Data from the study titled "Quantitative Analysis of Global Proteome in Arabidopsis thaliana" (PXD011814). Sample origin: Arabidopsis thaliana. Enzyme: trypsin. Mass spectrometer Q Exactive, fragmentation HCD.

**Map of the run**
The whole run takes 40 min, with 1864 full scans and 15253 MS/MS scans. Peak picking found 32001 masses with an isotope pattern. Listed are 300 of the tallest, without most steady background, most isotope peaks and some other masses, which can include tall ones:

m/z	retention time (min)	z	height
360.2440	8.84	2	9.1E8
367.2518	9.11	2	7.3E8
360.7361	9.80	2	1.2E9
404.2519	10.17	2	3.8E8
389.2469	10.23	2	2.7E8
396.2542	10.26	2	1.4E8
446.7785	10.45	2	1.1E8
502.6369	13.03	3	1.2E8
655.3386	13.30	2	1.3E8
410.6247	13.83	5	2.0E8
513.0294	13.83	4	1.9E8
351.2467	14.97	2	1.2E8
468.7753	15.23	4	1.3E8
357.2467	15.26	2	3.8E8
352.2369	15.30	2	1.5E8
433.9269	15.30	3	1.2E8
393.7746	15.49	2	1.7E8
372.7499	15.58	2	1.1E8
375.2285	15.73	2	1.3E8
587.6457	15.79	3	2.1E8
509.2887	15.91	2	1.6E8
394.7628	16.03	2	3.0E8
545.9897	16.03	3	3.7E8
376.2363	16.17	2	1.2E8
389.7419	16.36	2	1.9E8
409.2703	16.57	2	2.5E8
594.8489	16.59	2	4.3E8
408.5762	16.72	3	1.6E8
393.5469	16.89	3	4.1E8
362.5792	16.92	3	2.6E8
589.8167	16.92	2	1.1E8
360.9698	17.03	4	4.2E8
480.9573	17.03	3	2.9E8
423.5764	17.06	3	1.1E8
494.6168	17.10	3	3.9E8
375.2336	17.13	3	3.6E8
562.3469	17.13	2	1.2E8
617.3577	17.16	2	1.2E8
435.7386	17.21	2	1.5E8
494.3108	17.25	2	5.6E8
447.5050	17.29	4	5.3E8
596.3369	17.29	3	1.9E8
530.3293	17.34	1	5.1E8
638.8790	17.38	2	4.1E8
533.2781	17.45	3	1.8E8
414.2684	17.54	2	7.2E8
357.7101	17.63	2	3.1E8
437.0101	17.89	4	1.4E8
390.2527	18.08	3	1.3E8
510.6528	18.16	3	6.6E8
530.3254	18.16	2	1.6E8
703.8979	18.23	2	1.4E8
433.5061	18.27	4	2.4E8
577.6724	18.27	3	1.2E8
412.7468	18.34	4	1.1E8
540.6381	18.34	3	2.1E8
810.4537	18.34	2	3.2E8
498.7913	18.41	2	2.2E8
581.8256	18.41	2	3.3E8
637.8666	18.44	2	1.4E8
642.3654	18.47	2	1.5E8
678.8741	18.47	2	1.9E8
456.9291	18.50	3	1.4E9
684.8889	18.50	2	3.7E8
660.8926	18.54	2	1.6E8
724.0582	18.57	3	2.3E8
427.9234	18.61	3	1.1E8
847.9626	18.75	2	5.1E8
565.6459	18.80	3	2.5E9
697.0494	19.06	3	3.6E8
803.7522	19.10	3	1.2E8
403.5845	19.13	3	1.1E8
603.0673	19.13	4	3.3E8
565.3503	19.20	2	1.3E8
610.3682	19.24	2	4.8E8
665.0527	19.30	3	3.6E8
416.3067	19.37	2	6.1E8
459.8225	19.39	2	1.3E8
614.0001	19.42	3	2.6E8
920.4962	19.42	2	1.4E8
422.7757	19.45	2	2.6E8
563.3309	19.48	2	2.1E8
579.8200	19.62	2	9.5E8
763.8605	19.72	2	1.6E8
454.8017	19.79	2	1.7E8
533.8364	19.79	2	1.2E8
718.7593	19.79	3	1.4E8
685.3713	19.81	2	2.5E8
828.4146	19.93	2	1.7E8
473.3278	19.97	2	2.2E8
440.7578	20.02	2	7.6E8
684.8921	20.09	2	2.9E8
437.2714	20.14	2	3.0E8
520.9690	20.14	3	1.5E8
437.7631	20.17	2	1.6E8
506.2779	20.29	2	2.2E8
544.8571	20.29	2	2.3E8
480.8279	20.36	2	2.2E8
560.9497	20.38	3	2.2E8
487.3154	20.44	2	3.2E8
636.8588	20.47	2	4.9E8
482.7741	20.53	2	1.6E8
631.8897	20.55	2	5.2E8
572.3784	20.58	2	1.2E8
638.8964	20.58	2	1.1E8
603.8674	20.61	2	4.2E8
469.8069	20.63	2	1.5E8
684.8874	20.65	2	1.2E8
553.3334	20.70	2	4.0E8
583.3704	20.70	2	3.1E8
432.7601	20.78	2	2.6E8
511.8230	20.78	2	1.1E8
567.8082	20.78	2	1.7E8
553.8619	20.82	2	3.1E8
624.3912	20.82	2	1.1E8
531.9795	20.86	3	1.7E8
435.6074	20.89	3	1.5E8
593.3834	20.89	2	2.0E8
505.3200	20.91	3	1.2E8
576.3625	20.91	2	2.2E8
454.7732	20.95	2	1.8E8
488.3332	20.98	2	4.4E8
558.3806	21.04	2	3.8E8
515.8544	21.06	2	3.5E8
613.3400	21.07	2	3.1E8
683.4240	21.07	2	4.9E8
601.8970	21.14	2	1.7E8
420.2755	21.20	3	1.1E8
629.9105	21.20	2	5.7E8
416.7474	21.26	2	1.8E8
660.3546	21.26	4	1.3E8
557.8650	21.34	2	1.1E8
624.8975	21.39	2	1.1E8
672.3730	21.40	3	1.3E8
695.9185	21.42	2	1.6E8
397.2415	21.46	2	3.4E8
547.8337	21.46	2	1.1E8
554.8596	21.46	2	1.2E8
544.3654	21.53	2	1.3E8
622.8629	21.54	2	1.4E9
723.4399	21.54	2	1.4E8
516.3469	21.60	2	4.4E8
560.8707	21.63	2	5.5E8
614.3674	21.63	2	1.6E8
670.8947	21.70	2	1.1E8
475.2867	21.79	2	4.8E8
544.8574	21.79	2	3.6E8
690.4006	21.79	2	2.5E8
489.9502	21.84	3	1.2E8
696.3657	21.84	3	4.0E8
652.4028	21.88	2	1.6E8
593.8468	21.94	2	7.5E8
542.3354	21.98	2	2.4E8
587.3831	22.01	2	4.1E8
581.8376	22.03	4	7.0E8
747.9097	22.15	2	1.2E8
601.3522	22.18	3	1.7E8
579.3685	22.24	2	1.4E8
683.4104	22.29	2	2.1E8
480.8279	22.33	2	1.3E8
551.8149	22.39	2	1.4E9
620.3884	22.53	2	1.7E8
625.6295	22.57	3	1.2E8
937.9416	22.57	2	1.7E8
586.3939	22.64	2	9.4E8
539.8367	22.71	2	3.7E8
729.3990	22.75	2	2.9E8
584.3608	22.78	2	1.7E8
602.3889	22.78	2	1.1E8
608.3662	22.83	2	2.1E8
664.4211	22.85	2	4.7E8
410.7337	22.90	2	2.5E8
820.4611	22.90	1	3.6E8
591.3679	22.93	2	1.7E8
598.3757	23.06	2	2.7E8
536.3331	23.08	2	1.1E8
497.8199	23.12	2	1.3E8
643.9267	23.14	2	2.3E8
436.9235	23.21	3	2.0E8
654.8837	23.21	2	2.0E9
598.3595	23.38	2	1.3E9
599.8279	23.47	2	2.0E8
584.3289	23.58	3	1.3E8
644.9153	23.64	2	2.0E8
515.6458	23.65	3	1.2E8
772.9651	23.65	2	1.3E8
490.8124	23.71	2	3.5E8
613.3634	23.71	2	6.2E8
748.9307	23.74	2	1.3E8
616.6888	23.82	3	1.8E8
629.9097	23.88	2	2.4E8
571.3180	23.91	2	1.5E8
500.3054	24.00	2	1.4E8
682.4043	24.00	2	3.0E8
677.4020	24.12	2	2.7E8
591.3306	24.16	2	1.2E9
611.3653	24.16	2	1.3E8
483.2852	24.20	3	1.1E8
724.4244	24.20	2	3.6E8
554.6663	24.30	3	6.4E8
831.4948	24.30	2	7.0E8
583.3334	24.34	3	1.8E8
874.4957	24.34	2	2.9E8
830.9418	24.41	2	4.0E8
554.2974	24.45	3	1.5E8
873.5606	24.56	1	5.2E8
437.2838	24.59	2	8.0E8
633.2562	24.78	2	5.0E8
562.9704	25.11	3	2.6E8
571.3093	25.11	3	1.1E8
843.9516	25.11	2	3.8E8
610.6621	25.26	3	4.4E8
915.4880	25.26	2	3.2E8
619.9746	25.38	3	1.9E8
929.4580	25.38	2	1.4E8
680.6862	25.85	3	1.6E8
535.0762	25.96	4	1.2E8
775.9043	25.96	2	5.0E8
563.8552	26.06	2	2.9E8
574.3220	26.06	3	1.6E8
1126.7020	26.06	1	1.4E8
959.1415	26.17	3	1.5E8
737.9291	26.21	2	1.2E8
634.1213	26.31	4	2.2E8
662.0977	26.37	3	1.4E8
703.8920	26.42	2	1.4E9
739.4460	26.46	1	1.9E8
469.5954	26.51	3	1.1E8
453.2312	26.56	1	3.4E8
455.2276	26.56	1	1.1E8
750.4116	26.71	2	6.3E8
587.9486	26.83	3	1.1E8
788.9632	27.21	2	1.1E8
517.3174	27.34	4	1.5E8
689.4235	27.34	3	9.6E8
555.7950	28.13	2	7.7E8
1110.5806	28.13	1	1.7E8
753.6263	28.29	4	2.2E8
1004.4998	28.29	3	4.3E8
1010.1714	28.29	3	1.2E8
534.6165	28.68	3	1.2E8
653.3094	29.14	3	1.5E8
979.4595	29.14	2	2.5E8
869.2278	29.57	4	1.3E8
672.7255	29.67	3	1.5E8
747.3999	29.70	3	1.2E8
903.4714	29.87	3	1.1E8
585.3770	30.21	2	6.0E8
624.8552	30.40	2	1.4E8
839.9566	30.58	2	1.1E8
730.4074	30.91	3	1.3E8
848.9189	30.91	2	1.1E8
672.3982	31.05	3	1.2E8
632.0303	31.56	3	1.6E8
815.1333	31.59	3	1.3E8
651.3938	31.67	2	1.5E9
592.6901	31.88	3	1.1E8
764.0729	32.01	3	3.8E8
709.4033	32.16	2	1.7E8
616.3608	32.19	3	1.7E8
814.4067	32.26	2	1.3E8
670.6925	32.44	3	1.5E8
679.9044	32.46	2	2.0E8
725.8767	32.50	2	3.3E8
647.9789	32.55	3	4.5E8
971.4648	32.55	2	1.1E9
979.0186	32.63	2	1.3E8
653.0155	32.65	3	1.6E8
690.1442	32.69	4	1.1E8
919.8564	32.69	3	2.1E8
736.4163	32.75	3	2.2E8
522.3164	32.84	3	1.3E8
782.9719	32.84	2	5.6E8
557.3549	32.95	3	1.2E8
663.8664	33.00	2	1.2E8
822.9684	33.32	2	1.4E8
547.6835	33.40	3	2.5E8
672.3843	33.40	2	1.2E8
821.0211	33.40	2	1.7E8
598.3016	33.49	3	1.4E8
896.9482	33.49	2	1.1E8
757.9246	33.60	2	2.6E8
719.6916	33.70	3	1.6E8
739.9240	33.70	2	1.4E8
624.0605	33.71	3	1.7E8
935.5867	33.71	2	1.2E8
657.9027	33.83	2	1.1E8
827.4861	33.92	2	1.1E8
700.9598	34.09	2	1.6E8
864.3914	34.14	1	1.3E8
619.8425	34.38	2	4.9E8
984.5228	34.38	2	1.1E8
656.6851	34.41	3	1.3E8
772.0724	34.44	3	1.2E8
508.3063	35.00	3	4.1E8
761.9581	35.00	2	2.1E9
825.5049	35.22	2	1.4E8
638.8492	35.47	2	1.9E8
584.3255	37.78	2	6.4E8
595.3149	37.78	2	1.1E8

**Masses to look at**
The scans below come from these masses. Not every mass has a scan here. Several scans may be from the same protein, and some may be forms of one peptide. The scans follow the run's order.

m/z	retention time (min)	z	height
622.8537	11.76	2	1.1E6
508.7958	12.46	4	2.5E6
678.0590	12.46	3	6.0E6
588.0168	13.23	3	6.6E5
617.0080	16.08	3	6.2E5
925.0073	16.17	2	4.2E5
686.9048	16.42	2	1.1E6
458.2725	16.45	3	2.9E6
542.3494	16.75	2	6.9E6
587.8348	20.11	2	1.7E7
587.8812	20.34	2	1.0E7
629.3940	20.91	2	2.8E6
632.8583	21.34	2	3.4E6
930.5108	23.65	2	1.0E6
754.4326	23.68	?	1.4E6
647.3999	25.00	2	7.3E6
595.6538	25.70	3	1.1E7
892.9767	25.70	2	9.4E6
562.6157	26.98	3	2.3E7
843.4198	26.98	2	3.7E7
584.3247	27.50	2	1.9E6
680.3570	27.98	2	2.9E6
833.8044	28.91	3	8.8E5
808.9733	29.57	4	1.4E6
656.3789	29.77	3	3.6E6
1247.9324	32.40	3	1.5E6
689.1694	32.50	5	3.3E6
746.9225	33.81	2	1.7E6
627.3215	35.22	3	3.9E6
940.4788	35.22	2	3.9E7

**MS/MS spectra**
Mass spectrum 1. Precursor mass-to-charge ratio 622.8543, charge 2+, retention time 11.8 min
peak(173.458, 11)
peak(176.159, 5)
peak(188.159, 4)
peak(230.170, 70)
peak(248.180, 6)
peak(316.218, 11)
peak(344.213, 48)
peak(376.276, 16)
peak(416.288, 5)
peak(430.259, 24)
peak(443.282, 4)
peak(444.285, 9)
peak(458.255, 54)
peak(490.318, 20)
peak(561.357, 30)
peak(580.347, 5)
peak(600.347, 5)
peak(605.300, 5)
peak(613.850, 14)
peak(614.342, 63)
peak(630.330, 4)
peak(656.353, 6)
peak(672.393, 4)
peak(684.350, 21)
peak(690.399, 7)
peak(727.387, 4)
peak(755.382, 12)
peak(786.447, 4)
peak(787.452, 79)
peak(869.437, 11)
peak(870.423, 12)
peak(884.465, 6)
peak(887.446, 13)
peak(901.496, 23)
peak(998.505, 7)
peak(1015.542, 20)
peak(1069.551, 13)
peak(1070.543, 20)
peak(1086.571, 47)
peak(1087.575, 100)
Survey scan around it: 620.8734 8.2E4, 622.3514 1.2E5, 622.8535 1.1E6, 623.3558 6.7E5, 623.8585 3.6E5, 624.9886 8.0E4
Sequence: (tmt)-NNPEANK(tmt)
How sure: high, 99%
Alternatives: -
Source protein: Oxalate--CoA ligase (AAE3, Q9SMT7)
Peak identities: y1 = 376.28, y2 = 490.32, y3 = 561.36, y4 = 690.40, y5 = 787.45, y6 = 901.50, b1 = 344.21, b2 = 458.26, b4 = 684.35, b5 = 755.38, b6 = 869.44, y4-H2O = 672.39, y6-NH3 = 884.47, a1 = 316.22, a2 = 430.26, a4 = 656.35, precursor-H2O^2 = 613.85, precursor-NH3^2 = 614.34, cleaved tag = 230.17

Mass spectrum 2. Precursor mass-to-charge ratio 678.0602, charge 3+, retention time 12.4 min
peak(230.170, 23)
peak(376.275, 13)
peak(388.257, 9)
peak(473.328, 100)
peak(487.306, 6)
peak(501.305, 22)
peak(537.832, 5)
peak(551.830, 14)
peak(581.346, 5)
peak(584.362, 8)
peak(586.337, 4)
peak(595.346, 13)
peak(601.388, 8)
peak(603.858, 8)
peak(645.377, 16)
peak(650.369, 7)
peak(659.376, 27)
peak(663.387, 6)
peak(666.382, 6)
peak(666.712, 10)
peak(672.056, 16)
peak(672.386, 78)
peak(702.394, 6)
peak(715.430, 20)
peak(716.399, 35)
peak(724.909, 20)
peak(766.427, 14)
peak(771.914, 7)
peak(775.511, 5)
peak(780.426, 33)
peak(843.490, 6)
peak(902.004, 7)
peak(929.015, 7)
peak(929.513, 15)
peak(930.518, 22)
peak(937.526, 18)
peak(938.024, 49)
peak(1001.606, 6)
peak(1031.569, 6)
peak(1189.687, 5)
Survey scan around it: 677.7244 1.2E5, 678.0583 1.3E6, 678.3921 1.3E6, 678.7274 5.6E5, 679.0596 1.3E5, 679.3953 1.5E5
Sequence: (tmt)-TK(tmt)SPETSQNQPK(tmt)
How sure: high, 99%
Alternatives: -
Source protein: Inorganic phosphate transporter 2-1, chloroplastic (PHT2-1, Q38954)
Peak identities: y1 = 376.28, y2 = 473.33, y3 = 601.39, y4 = 715.43, y5 = 843.49, y6 = 930.52, y7 = 1031.57, b3 = 775.51, b3^2 = 388.26, b5 = 1001.61, b5^2 = 501.31, b6^2 = 551.83, b7 = 1189.69, b7^2 = 595.35, b8^2 = 659.38, b9^2 = 716.40, b10^2 = 780.43, y3-NH3 = 584.36, b7-H2O^2 = 586.34, b8-H2O^2 = 650.37, b10-NH3^2 = 771.91, precursor-H2O^3 = 672.06, precursor-NH3^3 = 672.39, cleaved tag = 230.17

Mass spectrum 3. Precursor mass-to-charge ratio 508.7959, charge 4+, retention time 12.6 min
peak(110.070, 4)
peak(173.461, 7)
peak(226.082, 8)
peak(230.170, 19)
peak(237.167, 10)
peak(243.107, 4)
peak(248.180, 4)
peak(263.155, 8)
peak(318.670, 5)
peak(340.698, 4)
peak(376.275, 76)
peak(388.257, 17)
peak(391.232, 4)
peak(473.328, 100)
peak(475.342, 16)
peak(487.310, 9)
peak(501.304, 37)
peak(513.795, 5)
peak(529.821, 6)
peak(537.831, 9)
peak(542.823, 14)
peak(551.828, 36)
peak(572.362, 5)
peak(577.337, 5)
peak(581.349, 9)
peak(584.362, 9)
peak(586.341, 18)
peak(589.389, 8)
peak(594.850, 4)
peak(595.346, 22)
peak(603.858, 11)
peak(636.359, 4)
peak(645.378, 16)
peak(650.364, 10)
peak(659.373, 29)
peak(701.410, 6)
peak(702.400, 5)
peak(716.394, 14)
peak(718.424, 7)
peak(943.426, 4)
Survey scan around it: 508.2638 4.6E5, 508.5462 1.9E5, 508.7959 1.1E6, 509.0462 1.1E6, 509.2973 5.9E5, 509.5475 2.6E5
The same neutral mass as scan 2, in a different charge state and at about the same time. The peaks in common include that scan's b3^2, b5^2, b6^2, b7^2, b8^2, b9^2, y1 and y2.
Sequence: (tmt)-TK(tmt)SPETSQNQPK(tmt)
How sure: high, 99%
Alternatives: -
Source protein: Inorganic phosphate transporter 2-1, chloroplastic (PHT2-1, Q38954)
Peak identities: y1 = 376.28, y2 = 473.33, y2^2 = 237.17, b3^2 = 388.26, b5^2 = 501.30, b6^2 = 551.83, b7^2 = 595.35, b8^2 = 659.37, b9^2 = 716.39, y3-NH3 = 584.36, b6-H2O^2 = 542.82, b7-H2O^2 = 586.34, b8-H2O^2 = 650.36, internal QN = 243.11, cleaved tag = 230.17

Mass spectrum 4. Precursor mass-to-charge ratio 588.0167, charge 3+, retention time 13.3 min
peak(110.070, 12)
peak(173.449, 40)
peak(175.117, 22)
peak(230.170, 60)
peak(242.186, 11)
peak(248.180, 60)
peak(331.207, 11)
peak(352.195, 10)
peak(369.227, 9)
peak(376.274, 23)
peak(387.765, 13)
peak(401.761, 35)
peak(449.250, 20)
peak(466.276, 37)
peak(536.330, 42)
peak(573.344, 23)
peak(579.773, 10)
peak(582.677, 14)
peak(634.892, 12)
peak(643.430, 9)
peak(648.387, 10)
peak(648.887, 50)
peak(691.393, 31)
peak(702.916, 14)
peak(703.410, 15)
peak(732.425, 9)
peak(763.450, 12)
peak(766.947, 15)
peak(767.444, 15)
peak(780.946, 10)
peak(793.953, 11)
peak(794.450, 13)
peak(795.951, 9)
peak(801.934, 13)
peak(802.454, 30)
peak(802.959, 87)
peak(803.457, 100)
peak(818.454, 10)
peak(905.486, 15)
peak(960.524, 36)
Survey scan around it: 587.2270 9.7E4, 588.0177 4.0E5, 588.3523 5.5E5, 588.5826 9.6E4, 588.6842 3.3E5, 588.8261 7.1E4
Sequence: (tmt)-QSK(tmt)PATPQPPPR
How sure: fairly high, 90%
Alternatives: -
Source protein: hypothetical protein (AT9943_LOCUS23059, A0A7G2FMT4)
Peak identities: y1 = 175.12, y3 = 369.23, y4 = 466.28, y6 = 691.39, y9 = 960.52, y11^2 = 702.92, b3^2 = 401.76, b6^2 = 536.33, b8^2 = 648.89, y3-NH3 = 352.20, y4-NH3 = 449.25, cleaved tag = 230.17

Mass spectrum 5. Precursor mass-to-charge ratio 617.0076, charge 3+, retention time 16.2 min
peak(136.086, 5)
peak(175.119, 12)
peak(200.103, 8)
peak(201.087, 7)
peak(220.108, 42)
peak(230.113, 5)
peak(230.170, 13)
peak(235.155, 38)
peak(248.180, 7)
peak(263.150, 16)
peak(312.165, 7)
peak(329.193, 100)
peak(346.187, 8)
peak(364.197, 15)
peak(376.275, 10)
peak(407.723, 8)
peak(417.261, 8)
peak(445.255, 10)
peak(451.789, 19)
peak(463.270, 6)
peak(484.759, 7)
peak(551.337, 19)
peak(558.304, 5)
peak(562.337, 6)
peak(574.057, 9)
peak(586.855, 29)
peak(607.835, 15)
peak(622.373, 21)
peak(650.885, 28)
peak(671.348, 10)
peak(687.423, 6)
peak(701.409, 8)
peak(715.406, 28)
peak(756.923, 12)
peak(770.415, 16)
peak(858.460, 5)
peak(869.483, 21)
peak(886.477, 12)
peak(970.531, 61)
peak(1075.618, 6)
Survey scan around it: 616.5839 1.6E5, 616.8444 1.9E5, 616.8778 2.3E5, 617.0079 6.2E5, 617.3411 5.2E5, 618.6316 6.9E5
Sequence: (tmt)-VK(tmt)TN(deam)GAAAAGETTQA
How sure: medium, 80%
Alternatives: -
Source protein: Iron-sulfur cluster assembly protein 1 (ISU1, O49627), if the peptide is right
Peak identities: b4^2 = 451.79, b7^2 = 551.34, b8^2 = 586.86, b9^2 = 622.37, b10^2 = 650.89, b11^2 = 715.41, y2-H2O = 200.10, y2-NH3 = 201.09, b12-H2O^2 = 756.92, cleaved tag = 230.17

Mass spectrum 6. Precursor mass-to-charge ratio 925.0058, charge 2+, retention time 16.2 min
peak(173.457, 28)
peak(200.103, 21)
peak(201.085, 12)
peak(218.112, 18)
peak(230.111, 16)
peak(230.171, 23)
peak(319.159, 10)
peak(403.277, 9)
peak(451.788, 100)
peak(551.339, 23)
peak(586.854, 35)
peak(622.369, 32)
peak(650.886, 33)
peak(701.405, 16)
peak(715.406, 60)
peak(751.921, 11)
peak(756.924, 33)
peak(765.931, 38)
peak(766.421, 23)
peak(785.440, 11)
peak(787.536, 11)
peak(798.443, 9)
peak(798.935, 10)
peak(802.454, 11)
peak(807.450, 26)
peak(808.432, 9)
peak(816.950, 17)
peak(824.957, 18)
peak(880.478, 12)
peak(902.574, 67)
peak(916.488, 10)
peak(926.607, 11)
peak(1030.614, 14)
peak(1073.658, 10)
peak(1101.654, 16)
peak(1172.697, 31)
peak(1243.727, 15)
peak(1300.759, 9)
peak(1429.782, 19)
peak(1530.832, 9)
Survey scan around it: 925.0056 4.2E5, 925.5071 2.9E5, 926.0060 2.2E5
Sequence: (tmt)-VK(tmt)TN(deam)GAAAAGETTQA
How sure: high, 98%
Alternatives: -
Source protein: Iron-sulfur cluster assembly protein 1 (ISU1, O49627)
Peak identities: y2 = 218.11, y3 = 319.16, b3 = 787.54, b4 = 902.57, b6 = 1030.61, b7 = 1101.65, b7^2 = 551.34, b8 = 1172.70, b8^2 = 586.85, b9 = 1243.73, b9^2 = 622.37, b10 = 1300.76, b10^2 = 650.89, b11 = 1429.78, b11^2 = 715.41, b12 = 1530.83, b12^2 = 765.93, b14^2 = 880.48, y2-H2O = 200.10, y2-NH3 = 201.09, b12-H2O^2 = 756.92, b13-H2O^2 = 807.45, a7 = 1073.66, precursor-NH3^2 = 916.49, internal TQ = 230.11, cleaved tag = 230.17

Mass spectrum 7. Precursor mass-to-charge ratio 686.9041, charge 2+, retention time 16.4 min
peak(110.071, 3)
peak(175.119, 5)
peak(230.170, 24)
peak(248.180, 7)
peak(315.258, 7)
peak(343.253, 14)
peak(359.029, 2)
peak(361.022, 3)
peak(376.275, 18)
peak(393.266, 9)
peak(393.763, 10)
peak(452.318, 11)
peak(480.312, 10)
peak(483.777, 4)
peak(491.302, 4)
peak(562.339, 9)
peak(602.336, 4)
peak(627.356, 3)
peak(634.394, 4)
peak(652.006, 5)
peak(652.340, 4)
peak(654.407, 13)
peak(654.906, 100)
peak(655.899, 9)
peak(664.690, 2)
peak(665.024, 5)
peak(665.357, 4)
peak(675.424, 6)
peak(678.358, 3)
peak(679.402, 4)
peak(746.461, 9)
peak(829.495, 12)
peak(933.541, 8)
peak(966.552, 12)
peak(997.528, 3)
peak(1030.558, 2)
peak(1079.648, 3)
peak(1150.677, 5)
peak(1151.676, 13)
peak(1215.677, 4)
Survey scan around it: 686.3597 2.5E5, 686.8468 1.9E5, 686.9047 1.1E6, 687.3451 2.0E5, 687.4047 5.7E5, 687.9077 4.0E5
Sequence: (tmt)-LHM(ox)AIADK(tmt)
How sure: high, 99%
Alternatives: -
Source protein: 1,4-alpha-glucan-branching enzyme 2-2, chloroplastic/amyloplastic (SBE2.2, Q9LZS3)
Peak identities: y1 = 376.28, y2 = 491.30, y3 = 562.34, y4 = 675.42, y5 = 746.46, y7 = 1030.56, b1 = 343.25, b2 = 480.31, b7 = 997.53, y6-CH4SO = 829.50, y7-CH4SO = 966.55, b7-CH4SO = 933.54, a1 = 315.26, a2 = 452.32, precursor-CH4SO^2 = 654.91, imm(H) = 110.07, cleaved tag = 230.17

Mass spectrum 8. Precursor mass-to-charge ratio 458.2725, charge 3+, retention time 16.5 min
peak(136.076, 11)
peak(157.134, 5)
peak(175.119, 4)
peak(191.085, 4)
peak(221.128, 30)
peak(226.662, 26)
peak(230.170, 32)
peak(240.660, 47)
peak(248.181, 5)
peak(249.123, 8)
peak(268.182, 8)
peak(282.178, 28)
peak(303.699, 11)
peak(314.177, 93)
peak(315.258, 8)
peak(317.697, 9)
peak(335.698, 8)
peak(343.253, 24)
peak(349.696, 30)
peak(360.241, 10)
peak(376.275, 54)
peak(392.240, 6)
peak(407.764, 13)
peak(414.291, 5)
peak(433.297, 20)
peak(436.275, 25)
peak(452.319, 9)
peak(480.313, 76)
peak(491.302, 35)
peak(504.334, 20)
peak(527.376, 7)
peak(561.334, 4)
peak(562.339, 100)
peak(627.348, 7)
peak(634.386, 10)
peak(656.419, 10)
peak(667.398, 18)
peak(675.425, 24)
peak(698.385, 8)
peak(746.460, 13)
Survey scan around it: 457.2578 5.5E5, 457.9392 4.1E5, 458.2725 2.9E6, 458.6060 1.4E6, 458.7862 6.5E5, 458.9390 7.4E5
Same neutral mass as scan 7, in a different charge state and at about the same time. Recurring here: that scan's b1, b2, y1, y2, y3, y4 and y5.
Sequence: (tmt)-LHM(ox)AIADK(tmt)
How sure: high, 99%
Alternatives: -
Source protein: 1,4-alpha-glucan-branching enzyme 2-2, chloroplastic/amyloplastic (SBE2.2, Q9LZS3)
Peak identities: y1 = 376.28, y2 = 491.30, y3 = 562.34, y4 = 675.43, y5 = 746.46, b1 = 343.25, b2 = 480.31, b2^2 = 240.66, b3 = 627.35, b3^2 = 314.18, b4 = 698.39, b4^2 = 349.70, b4-CH4SO = 634.39, a1 = 315.26, a2 = 452.32, cleaved tag = 230.17

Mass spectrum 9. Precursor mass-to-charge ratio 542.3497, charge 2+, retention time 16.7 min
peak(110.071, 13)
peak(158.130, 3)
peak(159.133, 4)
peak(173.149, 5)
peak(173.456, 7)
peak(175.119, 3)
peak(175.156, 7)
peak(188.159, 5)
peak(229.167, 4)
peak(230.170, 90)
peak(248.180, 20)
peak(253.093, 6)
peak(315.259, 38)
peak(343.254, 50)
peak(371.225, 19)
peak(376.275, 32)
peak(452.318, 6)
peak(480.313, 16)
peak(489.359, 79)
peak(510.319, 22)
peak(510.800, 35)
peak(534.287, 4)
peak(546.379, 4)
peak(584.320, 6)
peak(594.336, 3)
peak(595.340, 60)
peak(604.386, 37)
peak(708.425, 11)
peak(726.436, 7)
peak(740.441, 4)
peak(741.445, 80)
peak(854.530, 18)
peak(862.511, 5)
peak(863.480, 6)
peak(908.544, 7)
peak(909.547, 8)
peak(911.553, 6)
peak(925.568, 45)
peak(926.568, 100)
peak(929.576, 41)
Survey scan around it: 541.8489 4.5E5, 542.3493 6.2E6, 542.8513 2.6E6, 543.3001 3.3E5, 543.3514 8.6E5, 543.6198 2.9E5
Sequence: no confident match

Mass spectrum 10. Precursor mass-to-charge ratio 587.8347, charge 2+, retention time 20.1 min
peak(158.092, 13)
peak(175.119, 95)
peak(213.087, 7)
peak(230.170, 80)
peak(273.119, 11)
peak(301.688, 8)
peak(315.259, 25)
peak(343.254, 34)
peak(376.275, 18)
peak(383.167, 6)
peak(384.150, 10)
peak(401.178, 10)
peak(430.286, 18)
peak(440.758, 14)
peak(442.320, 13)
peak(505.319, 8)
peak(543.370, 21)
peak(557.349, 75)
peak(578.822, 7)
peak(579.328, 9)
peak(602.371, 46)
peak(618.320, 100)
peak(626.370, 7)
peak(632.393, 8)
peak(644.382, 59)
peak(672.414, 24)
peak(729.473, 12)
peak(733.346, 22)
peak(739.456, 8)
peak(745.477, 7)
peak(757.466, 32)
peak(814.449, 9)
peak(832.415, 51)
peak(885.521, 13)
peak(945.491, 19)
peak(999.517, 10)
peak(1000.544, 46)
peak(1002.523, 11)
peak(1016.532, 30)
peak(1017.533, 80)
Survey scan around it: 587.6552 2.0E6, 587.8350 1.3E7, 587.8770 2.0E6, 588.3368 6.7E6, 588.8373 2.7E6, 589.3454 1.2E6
Sequence: (tmt)-IVDSIQDR
How sure: high, 99%
Alternatives: -
Source protein: ATP-dependent 6-phosphofructokinase 1 (PFK1, Q9M0F9) (or a close relative)
Peak identities: y1 = 175.12, y5 = 618.32, y6 = 733.35, y7 = 832.42, b1 = 343.25, b2 = 442.32, b3 = 557.35, b4 = 644.38, b5 = 757.47, b6 = 885.52, b7 = 1000.54, y1-NH3 = 158.09, y2-NH3 = 273.12, y3-NH3 = 401.18, b4-H2O = 626.37, b5-H2O = 739.46, a1 = 315.26, a5 = 729.47, cleaved tag = 230.17

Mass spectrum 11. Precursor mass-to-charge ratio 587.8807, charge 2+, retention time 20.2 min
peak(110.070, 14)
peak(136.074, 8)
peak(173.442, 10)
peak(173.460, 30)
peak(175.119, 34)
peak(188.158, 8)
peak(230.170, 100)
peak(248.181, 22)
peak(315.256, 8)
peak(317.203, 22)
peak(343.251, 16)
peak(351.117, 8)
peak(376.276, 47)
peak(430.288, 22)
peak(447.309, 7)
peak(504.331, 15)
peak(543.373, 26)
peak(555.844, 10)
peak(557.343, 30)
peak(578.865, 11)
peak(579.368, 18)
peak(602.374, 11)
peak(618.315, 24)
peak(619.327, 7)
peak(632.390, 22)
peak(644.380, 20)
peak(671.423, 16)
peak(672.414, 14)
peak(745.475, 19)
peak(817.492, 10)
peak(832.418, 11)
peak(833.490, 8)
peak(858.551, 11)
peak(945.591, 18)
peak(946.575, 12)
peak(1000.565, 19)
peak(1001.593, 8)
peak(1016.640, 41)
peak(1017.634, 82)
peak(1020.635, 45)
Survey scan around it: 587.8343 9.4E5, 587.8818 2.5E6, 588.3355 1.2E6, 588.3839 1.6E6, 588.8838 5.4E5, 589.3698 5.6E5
Sequence: (tmt)-SILQGAK(tmt)
How sure: fairly high, 95%
Alternatives: -
Source protein: Reverse transcriptase zinc-binding domain-containing protein (AXX17_At3g36950, A0A178VML6)
Peak identities: y1 = 376.28, y2 = 447.31, y3 = 504.33, y4 = 632.39, y5 = 745.48, y6 = 858.55, b1 = 317.20, b2 = 430.29, b3 = 543.37, b4 = 671.42, precursor-H2O^2 = 578.87, precursor-NH3^2 = 579.37, cleaved tag = 230.17
Likely interfering peptide: (tmt)-IVDSIQDR/2 at m/z 587.83, with y1 = 175.12, b3 = 557.34, y5 = 618.32, b4 = 644.38, y7 = 832.42

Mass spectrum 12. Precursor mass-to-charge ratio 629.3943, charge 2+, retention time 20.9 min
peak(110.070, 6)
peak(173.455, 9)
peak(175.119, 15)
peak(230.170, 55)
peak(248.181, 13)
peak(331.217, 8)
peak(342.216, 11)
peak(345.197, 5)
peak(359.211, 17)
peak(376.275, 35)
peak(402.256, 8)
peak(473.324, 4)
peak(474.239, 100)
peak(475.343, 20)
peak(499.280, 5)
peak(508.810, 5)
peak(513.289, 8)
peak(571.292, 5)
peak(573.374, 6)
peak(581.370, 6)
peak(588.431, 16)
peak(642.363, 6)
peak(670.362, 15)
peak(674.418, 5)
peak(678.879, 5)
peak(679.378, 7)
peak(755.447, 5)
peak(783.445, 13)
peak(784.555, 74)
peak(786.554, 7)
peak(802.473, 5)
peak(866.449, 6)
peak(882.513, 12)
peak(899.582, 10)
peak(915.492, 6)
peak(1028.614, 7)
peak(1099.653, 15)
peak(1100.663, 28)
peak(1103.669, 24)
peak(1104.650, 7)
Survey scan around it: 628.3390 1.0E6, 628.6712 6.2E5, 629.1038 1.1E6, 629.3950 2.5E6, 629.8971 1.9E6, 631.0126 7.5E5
Sequence: (tmt)-EDPVIVK(tmt)
How sure: high, 99%
Alternatives: -
Source protein: AtTam37 zinc finger domain-containing protein (Q9FN40)
Peak identities: y1 = 376.28, y2 = 475.34, y3 = 588.43, y5 = 784.56, y6 = 899.58, b1 = 359.21, b2 = 474.24, b3 = 571.29, b4 = 670.36, b5 = 783.45, b6 = 882.51, a1 = 331.22, a4 = 642.36, a5 = 755.45, cleaved tag = 230.17

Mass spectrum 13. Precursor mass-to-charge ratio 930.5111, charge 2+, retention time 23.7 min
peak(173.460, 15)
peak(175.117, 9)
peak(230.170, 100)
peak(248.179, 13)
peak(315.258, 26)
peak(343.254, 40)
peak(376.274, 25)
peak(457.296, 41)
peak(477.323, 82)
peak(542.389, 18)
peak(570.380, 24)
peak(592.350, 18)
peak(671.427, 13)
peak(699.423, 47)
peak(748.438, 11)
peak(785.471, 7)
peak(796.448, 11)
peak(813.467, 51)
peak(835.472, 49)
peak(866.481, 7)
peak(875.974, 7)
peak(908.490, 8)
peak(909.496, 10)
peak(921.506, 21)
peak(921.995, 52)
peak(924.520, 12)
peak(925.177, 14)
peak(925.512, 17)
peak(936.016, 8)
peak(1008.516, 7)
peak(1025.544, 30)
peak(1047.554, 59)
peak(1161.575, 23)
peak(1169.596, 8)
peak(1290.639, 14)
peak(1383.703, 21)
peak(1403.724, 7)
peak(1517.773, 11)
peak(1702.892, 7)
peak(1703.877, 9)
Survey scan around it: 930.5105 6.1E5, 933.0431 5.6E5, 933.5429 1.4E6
Sequence: (tmt)-INLENPDSGVDTK(tmt)
How sure: high, 99%
Alternatives: -
Source protein: 3-oxoacyl-[acyl-carrier-protein] synthase II, chloroplastic (KAS2, Q9C9P4)
Peak identities: y1 = 376.27, y2 = 477.32, y3 = 592.35, y5 = 748.44, y6 = 835.47, y8 = 1047.55, y10 = 1290.64, y11 = 1403.72, y12 = 1517.77, b1 = 343.25, b2 = 457.30, b3 = 570.38, b4 = 699.42, b5 = 813.47, b7 = 1025.54, b9 = 1169.60, b11 = 1383.70, b5-NH3 = 796.45, b7-NH3 = 1008.52, a1 = 315.26, a3 = 542.39, a4 = 671.43, a5 = 785.47, precursor-H2O^2 = 921.51, precursor-NH3^2 = 922.00, cleaved tag = 230.17

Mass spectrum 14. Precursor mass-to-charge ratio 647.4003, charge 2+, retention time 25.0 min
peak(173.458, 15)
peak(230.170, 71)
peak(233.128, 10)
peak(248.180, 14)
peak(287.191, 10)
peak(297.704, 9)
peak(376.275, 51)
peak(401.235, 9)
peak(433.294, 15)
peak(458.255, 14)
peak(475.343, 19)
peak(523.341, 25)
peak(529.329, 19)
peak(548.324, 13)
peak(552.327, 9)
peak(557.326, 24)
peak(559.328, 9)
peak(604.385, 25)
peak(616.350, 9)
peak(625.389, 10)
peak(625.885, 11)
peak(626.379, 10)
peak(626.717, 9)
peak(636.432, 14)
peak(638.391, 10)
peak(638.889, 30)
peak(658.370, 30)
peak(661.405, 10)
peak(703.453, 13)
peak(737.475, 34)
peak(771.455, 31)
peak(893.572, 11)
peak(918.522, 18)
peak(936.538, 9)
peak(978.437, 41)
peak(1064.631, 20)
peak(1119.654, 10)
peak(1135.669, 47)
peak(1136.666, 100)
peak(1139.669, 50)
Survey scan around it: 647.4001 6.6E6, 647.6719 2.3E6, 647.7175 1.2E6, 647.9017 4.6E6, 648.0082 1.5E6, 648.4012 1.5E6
Sequence: (tmt)-GNGVTLFK(tmt)
How sure: high, 99%
Alternatives: -
Source protein: ATP-dependent Clp protease ATP-binding subunit CLPT1, chloroplastic (CLPT1, Q93WL3)
Peak identities: y1 = 376.28, y2 = 523.34, y3 = 636.43, y4 = 737.48, y6 = 893.57, b1 = 287.19, b2 = 401.24, b3 = 458.26, b4 = 557.33, b5 = 658.37, b6 = 771.46, b7 = 918.52, a4 = 529.33, precursor-H2O^2 = 638.39, precursor-NH3^2 = 638.89, cleaved tag = 230.17

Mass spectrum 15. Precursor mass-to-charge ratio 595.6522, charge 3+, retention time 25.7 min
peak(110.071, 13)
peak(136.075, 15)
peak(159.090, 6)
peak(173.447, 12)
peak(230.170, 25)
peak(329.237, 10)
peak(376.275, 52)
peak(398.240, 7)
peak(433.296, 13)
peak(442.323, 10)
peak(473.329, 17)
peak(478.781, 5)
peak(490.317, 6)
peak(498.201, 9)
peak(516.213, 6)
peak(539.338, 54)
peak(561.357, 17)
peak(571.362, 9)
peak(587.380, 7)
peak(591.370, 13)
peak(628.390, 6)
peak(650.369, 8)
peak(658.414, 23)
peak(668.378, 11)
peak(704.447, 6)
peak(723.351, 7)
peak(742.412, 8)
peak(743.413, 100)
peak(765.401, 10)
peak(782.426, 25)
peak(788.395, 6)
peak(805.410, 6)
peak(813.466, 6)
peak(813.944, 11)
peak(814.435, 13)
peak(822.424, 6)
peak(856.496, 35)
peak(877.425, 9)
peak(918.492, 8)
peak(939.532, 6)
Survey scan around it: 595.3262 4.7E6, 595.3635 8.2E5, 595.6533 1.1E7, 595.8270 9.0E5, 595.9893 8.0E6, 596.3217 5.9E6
Sequence: (tmt)-VLEGDLM(ox)NEYK(tmt)
How sure: high, 99%
Alternatives: -
Source protein: MLP-like protein 43 (MLP43, Q9SSK5)
Peak identities: y1 = 376.28, y2 = 539.34, y3 = 668.38, y4 = 782.43, b1 = 329.24, b2 = 442.32, b3 = 571.36, b4 = 628.39, b5 = 743.41, b6 = 856.50, y3-H2O = 650.37, y4-NH3 = 765.40, b7-CH4SO = 939.53, imm(Y) = 136.08, cleaved tag = 230.17

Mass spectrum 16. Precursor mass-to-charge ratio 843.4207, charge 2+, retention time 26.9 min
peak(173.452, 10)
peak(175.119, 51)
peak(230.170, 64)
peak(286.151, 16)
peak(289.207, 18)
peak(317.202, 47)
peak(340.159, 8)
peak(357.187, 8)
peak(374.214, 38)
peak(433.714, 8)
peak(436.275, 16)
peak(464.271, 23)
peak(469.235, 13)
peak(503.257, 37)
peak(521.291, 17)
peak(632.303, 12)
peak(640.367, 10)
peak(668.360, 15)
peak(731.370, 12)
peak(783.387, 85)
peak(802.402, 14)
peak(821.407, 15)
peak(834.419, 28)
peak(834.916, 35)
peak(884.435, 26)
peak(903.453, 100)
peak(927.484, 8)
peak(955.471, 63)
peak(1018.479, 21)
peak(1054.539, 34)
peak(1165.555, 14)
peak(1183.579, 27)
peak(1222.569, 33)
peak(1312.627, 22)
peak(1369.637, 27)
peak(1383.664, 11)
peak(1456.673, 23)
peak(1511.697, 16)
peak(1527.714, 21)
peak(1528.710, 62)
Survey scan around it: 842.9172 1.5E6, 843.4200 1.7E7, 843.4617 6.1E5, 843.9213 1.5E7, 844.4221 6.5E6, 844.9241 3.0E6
Sequence: (tmt)-SFGFDTAVEEAQR
How sure: high, 99%
Alternatives: -
Source protein: ATP-dependent 6-phosphofructokinase 1 (PFK1, Q9M0F9) (or a close relative)
Peak identities: y1 = 175.12, y3 = 374.21, y4 = 503.26, y5 = 632.30, y6 = 731.37, y7 = 802.40, y8 = 903.45, y9 = 1018.48, y10 = 1165.56, y11 = 1222.57, y12 = 1369.64, b1 = 317.20, b2 = 464.27, b3 = 521.29, b4 = 668.36, b5 = 783.39, b6 = 884.44, b7 = 955.47, b8 = 1054.54, b9 = 1183.58, b10 = 1312.63, b11 = 1383.66, y2-NH3 = 286.15, y3-NH3 = 357.19, a1 = 289.21, a2 = 436.28, a4 = 640.37, precursor-H2O^2 = 834.42, cleaved tag = 230.17, precursor-H2O^2 13C = 834.92

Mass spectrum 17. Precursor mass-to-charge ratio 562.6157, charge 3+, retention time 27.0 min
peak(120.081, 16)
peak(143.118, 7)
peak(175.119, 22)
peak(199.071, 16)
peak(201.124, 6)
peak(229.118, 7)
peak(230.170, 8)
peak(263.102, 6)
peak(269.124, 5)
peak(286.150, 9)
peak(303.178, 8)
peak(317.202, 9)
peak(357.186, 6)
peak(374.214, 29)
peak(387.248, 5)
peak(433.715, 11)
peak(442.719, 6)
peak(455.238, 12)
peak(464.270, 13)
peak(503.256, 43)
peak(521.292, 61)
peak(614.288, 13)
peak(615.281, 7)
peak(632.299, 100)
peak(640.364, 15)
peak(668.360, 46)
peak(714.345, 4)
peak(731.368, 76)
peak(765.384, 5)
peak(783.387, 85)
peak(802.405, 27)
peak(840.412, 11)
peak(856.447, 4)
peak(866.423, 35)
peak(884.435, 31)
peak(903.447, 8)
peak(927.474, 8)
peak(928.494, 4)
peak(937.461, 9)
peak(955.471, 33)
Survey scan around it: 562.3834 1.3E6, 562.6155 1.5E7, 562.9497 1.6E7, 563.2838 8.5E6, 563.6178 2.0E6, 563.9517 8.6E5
The same neutral mass as scan 16, at another charge and at about the same time. The peaks in common include scan 16's b7, y1, y3, y4, y5, y6, y7 and y8.
Sequence: (tmt)-SFGFDTAVEEAQR
How sure: high, 99%
Alternatives: -
Source protein: ATP-dependent 6-phosphofructokinase 1 (PFK1, Q9M0F9) (or a close relative)
Peak identities: y1 = 175.12, y2 = 303.18, y3 = 374.21, y4 = 503.26, y5 = 632.30, y6 = 731.37, y7 = 802.41, y8 = 903.45, b1 = 317.20, b2 = 464.27, b3 = 521.29, b4 = 668.36, b5 = 783.39, b6 = 884.44, b7 = 955.47, y2-NH3 = 286.15, y3-NH3 = 357.19, y5-H2O = 614.29, y6-NH3 = 714.35, b5-H2O = 765.38, b6-H2O = 866.42, b7-H2O = 937.46, a4 = 640.36, a7 = 927.47, internal VE-CO = 201.12, internal VE = 229.12, internal FD = 263.10, imm(F) = 120.08, cleaved tag = 230.17

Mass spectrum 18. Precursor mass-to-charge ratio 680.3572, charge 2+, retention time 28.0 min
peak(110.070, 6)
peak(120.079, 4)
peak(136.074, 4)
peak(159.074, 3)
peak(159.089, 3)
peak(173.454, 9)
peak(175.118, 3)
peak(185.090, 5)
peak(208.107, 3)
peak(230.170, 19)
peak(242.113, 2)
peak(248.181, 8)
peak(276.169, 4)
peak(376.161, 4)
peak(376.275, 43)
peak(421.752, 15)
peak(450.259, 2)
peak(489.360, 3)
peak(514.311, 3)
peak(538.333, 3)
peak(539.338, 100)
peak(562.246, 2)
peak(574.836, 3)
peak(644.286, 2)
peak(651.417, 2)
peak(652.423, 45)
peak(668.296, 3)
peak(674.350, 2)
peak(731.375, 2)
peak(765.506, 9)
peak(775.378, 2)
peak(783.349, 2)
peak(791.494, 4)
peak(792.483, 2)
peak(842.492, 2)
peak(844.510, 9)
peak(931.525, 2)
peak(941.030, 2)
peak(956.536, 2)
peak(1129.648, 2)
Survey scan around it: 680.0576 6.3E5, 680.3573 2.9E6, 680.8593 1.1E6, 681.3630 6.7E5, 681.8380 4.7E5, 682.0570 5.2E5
Sequence: unidentified

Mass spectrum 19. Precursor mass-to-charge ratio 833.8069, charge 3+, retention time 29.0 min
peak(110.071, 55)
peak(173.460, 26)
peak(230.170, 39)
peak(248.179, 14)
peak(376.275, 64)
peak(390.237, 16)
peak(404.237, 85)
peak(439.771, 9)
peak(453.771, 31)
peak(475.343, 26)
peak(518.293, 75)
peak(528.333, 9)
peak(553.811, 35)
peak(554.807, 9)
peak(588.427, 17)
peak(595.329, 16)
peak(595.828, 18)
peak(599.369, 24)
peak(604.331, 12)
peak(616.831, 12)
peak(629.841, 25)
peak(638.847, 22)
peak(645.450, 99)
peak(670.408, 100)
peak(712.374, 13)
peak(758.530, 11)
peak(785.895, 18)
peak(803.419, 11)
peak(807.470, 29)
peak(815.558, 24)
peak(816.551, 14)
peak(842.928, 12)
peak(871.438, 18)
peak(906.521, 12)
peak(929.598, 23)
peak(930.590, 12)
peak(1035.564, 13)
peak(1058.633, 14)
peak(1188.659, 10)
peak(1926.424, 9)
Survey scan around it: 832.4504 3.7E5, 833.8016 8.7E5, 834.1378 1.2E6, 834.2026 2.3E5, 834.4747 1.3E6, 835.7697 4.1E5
Sequence: (tmt)-AINAAHVEATSFENGIGLVK(tmt)
How sure: high, 99%
Alternatives: -
Source protein: ATP-dependent 6-phosphofructokinase 1 (PFK1, Q9M0F9)
Peak identities: y1 = 376.28, y2 = 475.34, y3 = 588.43, y4 = 645.45, y5 = 758.53, y6 = 815.56, y7 = 929.60, y8 = 1058.63, b3 = 528.33, b4 = 599.37, b5 = 670.41, b6 = 807.47, b6^2 = 404.24, b7^2 = 453.77, b8^2 = 518.29, b9^2 = 553.81, b10^2 = 604.33, b14^2 = 842.93, b15^2 = 871.44, b10-H2O^2 = 595.33, b10-NH3^2 = 595.83, b11-H2O^2 = 638.85, b12-H2O^2 = 712.37, imm(H) = 110.07, cleaved tag = 230.17

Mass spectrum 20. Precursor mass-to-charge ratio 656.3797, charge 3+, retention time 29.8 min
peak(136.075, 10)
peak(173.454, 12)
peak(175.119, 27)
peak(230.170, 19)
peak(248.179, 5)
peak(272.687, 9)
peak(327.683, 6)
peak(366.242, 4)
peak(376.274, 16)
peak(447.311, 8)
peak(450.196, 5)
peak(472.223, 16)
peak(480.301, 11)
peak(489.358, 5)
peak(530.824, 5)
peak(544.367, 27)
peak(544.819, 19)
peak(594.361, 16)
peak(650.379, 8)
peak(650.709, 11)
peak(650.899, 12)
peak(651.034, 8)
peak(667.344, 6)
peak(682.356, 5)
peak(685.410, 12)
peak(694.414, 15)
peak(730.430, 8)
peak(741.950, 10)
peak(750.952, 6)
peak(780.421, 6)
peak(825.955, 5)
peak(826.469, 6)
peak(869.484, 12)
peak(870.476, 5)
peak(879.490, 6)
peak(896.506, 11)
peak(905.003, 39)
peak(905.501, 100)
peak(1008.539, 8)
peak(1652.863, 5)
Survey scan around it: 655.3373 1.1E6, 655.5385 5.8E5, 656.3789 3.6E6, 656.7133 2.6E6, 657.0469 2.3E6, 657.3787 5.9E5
Sequence: (tmt)-SGK(tmt)VEEVLSLYER
How sure: high, 99%
Alternatives: -
Source protein: Pentatricopeptide repeat-containing protein At5g46580, chloroplastic (At5g46580, Q9LS25)
Peak identities: y1 = 175.12, y5 = 667.34, y6 = 780.42, y7 = 879.49, y8 = 1008.54, y12^2 = 825.96, b3^2 = 366.24, b5^2 = 480.30, b6^2 = 544.82, b7^2 = 594.36, b8^2 = 650.90, b9^2 = 694.41, b10^2 = 750.95, y3-NH3 = 450.20, b9-H2O^2 = 685.41, b10-H2O^2 = 741.95, precursor-H2O^3 = 650.38, precursor-NH3^3 = 650.71, imm(Y) = 136.08, cleaved tag = 230.17

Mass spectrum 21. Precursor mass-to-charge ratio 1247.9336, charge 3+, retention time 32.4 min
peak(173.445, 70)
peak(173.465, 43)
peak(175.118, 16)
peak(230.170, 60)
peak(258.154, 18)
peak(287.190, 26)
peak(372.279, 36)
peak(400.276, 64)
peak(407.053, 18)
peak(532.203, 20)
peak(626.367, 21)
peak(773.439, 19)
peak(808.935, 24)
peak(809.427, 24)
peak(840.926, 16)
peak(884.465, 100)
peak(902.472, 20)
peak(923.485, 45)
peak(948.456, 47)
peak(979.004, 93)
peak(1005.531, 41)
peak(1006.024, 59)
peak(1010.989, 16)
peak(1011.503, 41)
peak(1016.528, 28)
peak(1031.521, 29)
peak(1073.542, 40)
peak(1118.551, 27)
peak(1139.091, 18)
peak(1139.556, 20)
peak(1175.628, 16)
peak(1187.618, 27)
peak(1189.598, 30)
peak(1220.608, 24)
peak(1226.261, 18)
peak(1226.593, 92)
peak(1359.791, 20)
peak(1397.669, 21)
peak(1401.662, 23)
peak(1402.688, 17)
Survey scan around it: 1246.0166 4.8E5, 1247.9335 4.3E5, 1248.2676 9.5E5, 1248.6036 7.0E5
Sequence: no confident match

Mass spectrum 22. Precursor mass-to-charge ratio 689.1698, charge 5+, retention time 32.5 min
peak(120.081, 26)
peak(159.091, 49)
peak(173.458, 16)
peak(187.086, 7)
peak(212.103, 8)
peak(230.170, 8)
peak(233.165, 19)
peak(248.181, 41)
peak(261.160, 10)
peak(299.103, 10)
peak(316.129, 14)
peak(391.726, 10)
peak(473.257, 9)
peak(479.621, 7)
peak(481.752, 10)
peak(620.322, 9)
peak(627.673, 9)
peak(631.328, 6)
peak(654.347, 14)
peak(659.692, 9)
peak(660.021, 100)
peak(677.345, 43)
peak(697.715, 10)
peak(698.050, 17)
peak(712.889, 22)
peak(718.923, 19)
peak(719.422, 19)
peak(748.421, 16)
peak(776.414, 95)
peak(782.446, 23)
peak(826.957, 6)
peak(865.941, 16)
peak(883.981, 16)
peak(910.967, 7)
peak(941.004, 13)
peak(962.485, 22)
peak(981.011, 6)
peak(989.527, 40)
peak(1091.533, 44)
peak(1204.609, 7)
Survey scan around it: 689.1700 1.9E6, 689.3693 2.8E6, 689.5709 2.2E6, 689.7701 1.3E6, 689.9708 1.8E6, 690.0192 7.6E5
Sequence: (tmt)-NEFGVWEIFLPNNTDGSPAIPHGSRVK(tmt) isolated at M+2
How sure: fairly high, 85%
Alternatives: -
Source protein: 1,4-alpha-glucan-branching enzyme 2-2, chloroplastic/amyloplastic (SBE2.2, Q9LZS3)
Peak identities: b2 = 473.26, b3 = 620.32, b4 = 677.35, b5 = 776.41, b6 = 962.49, b7 = 1091.53, b8 = 1204.61, a5 = 748.42, imm(F) = 120.08, imm(W) = 159.09, cleaved tag = 230.17

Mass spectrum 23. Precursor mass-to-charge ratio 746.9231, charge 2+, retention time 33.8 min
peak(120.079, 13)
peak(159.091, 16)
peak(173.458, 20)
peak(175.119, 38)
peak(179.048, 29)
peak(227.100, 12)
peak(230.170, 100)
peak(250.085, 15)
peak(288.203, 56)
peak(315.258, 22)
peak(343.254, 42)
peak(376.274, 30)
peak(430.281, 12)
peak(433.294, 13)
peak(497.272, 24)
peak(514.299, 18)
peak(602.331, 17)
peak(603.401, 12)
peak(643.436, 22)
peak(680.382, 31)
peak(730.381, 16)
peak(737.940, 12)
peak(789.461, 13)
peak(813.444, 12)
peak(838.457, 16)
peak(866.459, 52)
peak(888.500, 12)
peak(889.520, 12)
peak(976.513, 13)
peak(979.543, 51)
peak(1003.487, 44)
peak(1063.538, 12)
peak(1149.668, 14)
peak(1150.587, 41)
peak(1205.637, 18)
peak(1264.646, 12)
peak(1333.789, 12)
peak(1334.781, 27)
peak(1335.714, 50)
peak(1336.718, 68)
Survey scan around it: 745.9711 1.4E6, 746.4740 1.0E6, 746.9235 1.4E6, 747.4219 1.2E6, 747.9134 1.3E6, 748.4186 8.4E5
Sequence: (tmt)-LSSYWLPELR
How sure: high, 99%
Alternatives: -
Source protein: hypothetical protein (AT9943_LOCUS14366, A0A7G2EX51)
Peak identities: y1 = 175.12, y2 = 288.20, y4 = 514.30, y9 = 1150.59, b1 = 343.25, b2 = 430.28, b4 = 680.38, b5 = 866.46, b6 = 979.54, b8 = 1205.64, y4-NH3 = 497.27, a1 = 315.26, internal PE = 227.10, imm(W) = 159.09, cleaved tag = 230.17

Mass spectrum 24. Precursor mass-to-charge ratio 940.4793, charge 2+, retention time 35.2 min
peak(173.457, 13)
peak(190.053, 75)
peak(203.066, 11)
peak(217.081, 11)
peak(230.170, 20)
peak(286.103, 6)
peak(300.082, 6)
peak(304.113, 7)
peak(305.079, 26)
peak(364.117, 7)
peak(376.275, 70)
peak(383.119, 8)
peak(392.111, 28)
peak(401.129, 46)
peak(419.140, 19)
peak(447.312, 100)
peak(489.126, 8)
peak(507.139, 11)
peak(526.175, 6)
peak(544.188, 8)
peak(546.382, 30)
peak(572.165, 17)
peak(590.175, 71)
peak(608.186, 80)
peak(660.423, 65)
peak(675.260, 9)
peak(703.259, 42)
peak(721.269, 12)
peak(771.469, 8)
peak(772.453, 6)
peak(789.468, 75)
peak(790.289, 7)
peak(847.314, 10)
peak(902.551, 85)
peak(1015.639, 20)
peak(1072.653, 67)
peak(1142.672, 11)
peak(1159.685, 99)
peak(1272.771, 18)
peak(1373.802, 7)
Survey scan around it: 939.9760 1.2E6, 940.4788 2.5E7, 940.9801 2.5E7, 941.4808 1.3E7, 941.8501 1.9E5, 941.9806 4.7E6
Sequence: (ac)-M(ox)DSDTLSGLLENVAK(tmt)
How sure: high, 99%
Alternatives: -
Source protein: Oxalate--CoA ligase (AAE3, Q9SMT7)
Peak identities: y1 = 376.28, y2 = 447.31, y3 = 546.38, y4 = 660.42, y5 = 789.47, y6 = 902.55, y7 = 1015.64, y8 = 1072.65, y9 = 1159.69, y10 = 1272.77, b1 = 190.05, b2 = 305.08, b3 = 392.11, b4 = 507.14, b5 = 608.19, b6 = 721.27, b4-H2O = 489.13, b5-CH4SO = 544.19, b5-H2O = 590.18, b6-H2O = 703.26, b7-H2O = 790.29, b8-H2O = 847.31, a3 = 364.12, internal DS = 203.07, internal DT = 217.08, internal SDT-H2O = 286.10, internal SDT = 304.11, internal DSDT = 419.14, cleaved tag = 230.17

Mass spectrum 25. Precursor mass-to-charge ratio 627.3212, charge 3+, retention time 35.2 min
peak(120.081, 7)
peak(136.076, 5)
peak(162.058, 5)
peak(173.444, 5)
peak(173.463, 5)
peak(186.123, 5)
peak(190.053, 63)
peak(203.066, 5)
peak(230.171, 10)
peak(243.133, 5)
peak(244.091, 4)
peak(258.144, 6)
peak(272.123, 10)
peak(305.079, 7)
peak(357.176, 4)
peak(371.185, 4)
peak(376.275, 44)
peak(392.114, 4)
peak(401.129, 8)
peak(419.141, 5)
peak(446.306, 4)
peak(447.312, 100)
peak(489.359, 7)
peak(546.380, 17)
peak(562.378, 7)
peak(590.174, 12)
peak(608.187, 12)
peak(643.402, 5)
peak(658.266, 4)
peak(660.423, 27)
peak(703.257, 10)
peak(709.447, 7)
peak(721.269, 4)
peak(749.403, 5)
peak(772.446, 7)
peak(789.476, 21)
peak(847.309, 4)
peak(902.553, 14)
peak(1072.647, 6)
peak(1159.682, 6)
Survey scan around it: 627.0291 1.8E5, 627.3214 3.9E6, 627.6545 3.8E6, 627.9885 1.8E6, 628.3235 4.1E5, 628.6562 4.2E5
The same neutral mass as scan 24, at another charge and at about the same time. Recurring here: scan 24's b6, y1, y2, y3, y4, y6, y8 and y9.
Sequence: (ac)-M(ox)DSDTLSGLLENVAK(tmt)
How sure: high, 99%
Alternatives: -
Source protein: Oxalate--CoA ligase (AAE3, Q9SMT7)
Peak identities: y1 = 376.28, y2 = 447.31, y3 = 546.38, y4 = 660.42, y6 = 902.55, y8 = 1072.65, y9 = 1159.68, b1 = 190.05, b2 = 305.08, b3 = 392.11, b5 = 608.19, b6 = 721.27, y4-NH3 = 643.40, y5-NH3 = 772.45, b5-H2O = 590.17, b6-H2O = 703.26, b8-H2O = 847.31, a1 = 162.06, internal DS = 203.07, internal LE = 243.13, internal EN = 244.09, internal LSG = 258.14, internal LEN = 357.18, internal DSDT = 419.14, cleaved tag = 230.17

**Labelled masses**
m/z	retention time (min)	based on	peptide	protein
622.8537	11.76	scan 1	(tmt)-NNPEANK(tmt)	AAE3
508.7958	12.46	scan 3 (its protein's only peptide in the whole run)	(tmt)-TK(tmt)SPETSQNQPK(tmt)	PHT2-1 (rests on one peptide)
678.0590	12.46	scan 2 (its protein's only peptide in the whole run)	(tmt)-TK(tmt)SPETSQNQPK(tmt)	PHT2-1 (rests on one peptide)
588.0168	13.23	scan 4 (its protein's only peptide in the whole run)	(tmt)-QSK(tmt)PATPQPPPR	hypothetical protein (A0A7G2FMT4) (rests on one peptide)
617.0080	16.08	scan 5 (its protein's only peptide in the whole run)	(tmt)-VK(tmt)TN(deam)GAAAAGETTQA (uncertain)	ISU1, if the peptide is right (rests on one peptide)
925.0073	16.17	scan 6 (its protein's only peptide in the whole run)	(tmt)-VK(tmt)TN(deam)GAAAAGETTQA	ISU1 (rests on one peptide)
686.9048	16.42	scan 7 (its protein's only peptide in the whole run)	(tmt)-LHM(ox)AIADK(tmt)	SBE2.2 (rests on one peptide)
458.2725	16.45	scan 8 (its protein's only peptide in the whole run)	(tmt)-LHM(ox)AIADK(tmt)	SBE2.2 (rests on one peptide)
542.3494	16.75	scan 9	no label	-
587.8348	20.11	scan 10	(tmt)-IVDSIQDR	PFK1 (or a close relative)
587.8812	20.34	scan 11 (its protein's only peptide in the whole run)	(tmt)-SILQGAK(tmt)	Reverse transcriptase zinc-binding domain-containing protein (A0A178VML6) (rests on one peptide)
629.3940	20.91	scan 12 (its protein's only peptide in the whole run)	(tmt)-EDPVIVK(tmt)	AtTam37 zinc finger domain-containing protein (Q9FN40) (rests on one peptide)
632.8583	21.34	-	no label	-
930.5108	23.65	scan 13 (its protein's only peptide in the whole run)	(tmt)-INLENPDSGVDTK(tmt)	KAS2 (rests on one peptide)
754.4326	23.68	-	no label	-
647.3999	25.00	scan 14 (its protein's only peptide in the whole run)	(tmt)-GNGVTLFK(tmt)	CLPT1 (rests on one peptide)
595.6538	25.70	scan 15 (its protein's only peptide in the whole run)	(tmt)-VLEGDLM(ox)NEYK(tmt)	MLP43 (rests on one peptide)
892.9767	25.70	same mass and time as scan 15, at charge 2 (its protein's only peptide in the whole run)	(tmt)-VLEGDLM(ox)NEYK(tmt)	MLP43 (rests on one peptide)
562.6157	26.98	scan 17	(tmt)-SFGFDTAVEEAQR	PFK1 (or a close relative)
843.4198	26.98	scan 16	(tmt)-SFGFDTAVEEAQR	PFK1 (or a close relative)
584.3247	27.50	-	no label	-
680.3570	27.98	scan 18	no label	-
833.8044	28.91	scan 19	(tmt)-AINAAHVEATSFENGIGLVK(tmt)	PFK1
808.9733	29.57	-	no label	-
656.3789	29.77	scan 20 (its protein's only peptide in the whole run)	(tmt)-SGK(tmt)VEEVLSLYER	At5g46580 (rests on one peptide)
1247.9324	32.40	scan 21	no label	-
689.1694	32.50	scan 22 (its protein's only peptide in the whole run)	(tmt)-NEFGVWEIFLPNNTDGSPAIPHGSRVK(tmt) isolated at M+2	SBE2.2 (rests on one peptide)
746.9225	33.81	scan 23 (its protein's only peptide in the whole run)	(tmt)-LSSYWLPELR	hypothetical protein (A0A7G2EX51) (rests on one peptide)
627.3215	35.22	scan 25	(ac)-M(ox)DSDTLSGLLENVAK(tmt)	AAE3
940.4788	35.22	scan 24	(ac)-M(ox)DSDTLSGLLENVAK(tmt)	AAE3

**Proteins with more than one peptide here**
- Scans 1, 24 and 25: 2 peptides of Oxalate--CoA ligase (AAE3, Q9SMT7). These scans cover residues 1-15 and 376-382 of its 514 residues.
- Scans 7, 8 and 22: 2 peptides of 1,4-alpha-glucan-branching enzyme 2-2, chloroplastic/amyloplastic (SBE2.2, Q9LZS3). These scans cover residues 210-236 and 529-536 of its 805 residues.
- Scans 10, 16, 17 and 19: 3 peptides of ATP-dependent 6-phosphofructokinase 1 (PFK1, Q9M0F9). These scans cover residues 173-180 and 230-262 of its 473 residues. 2 of the peptides could also come from a close relative.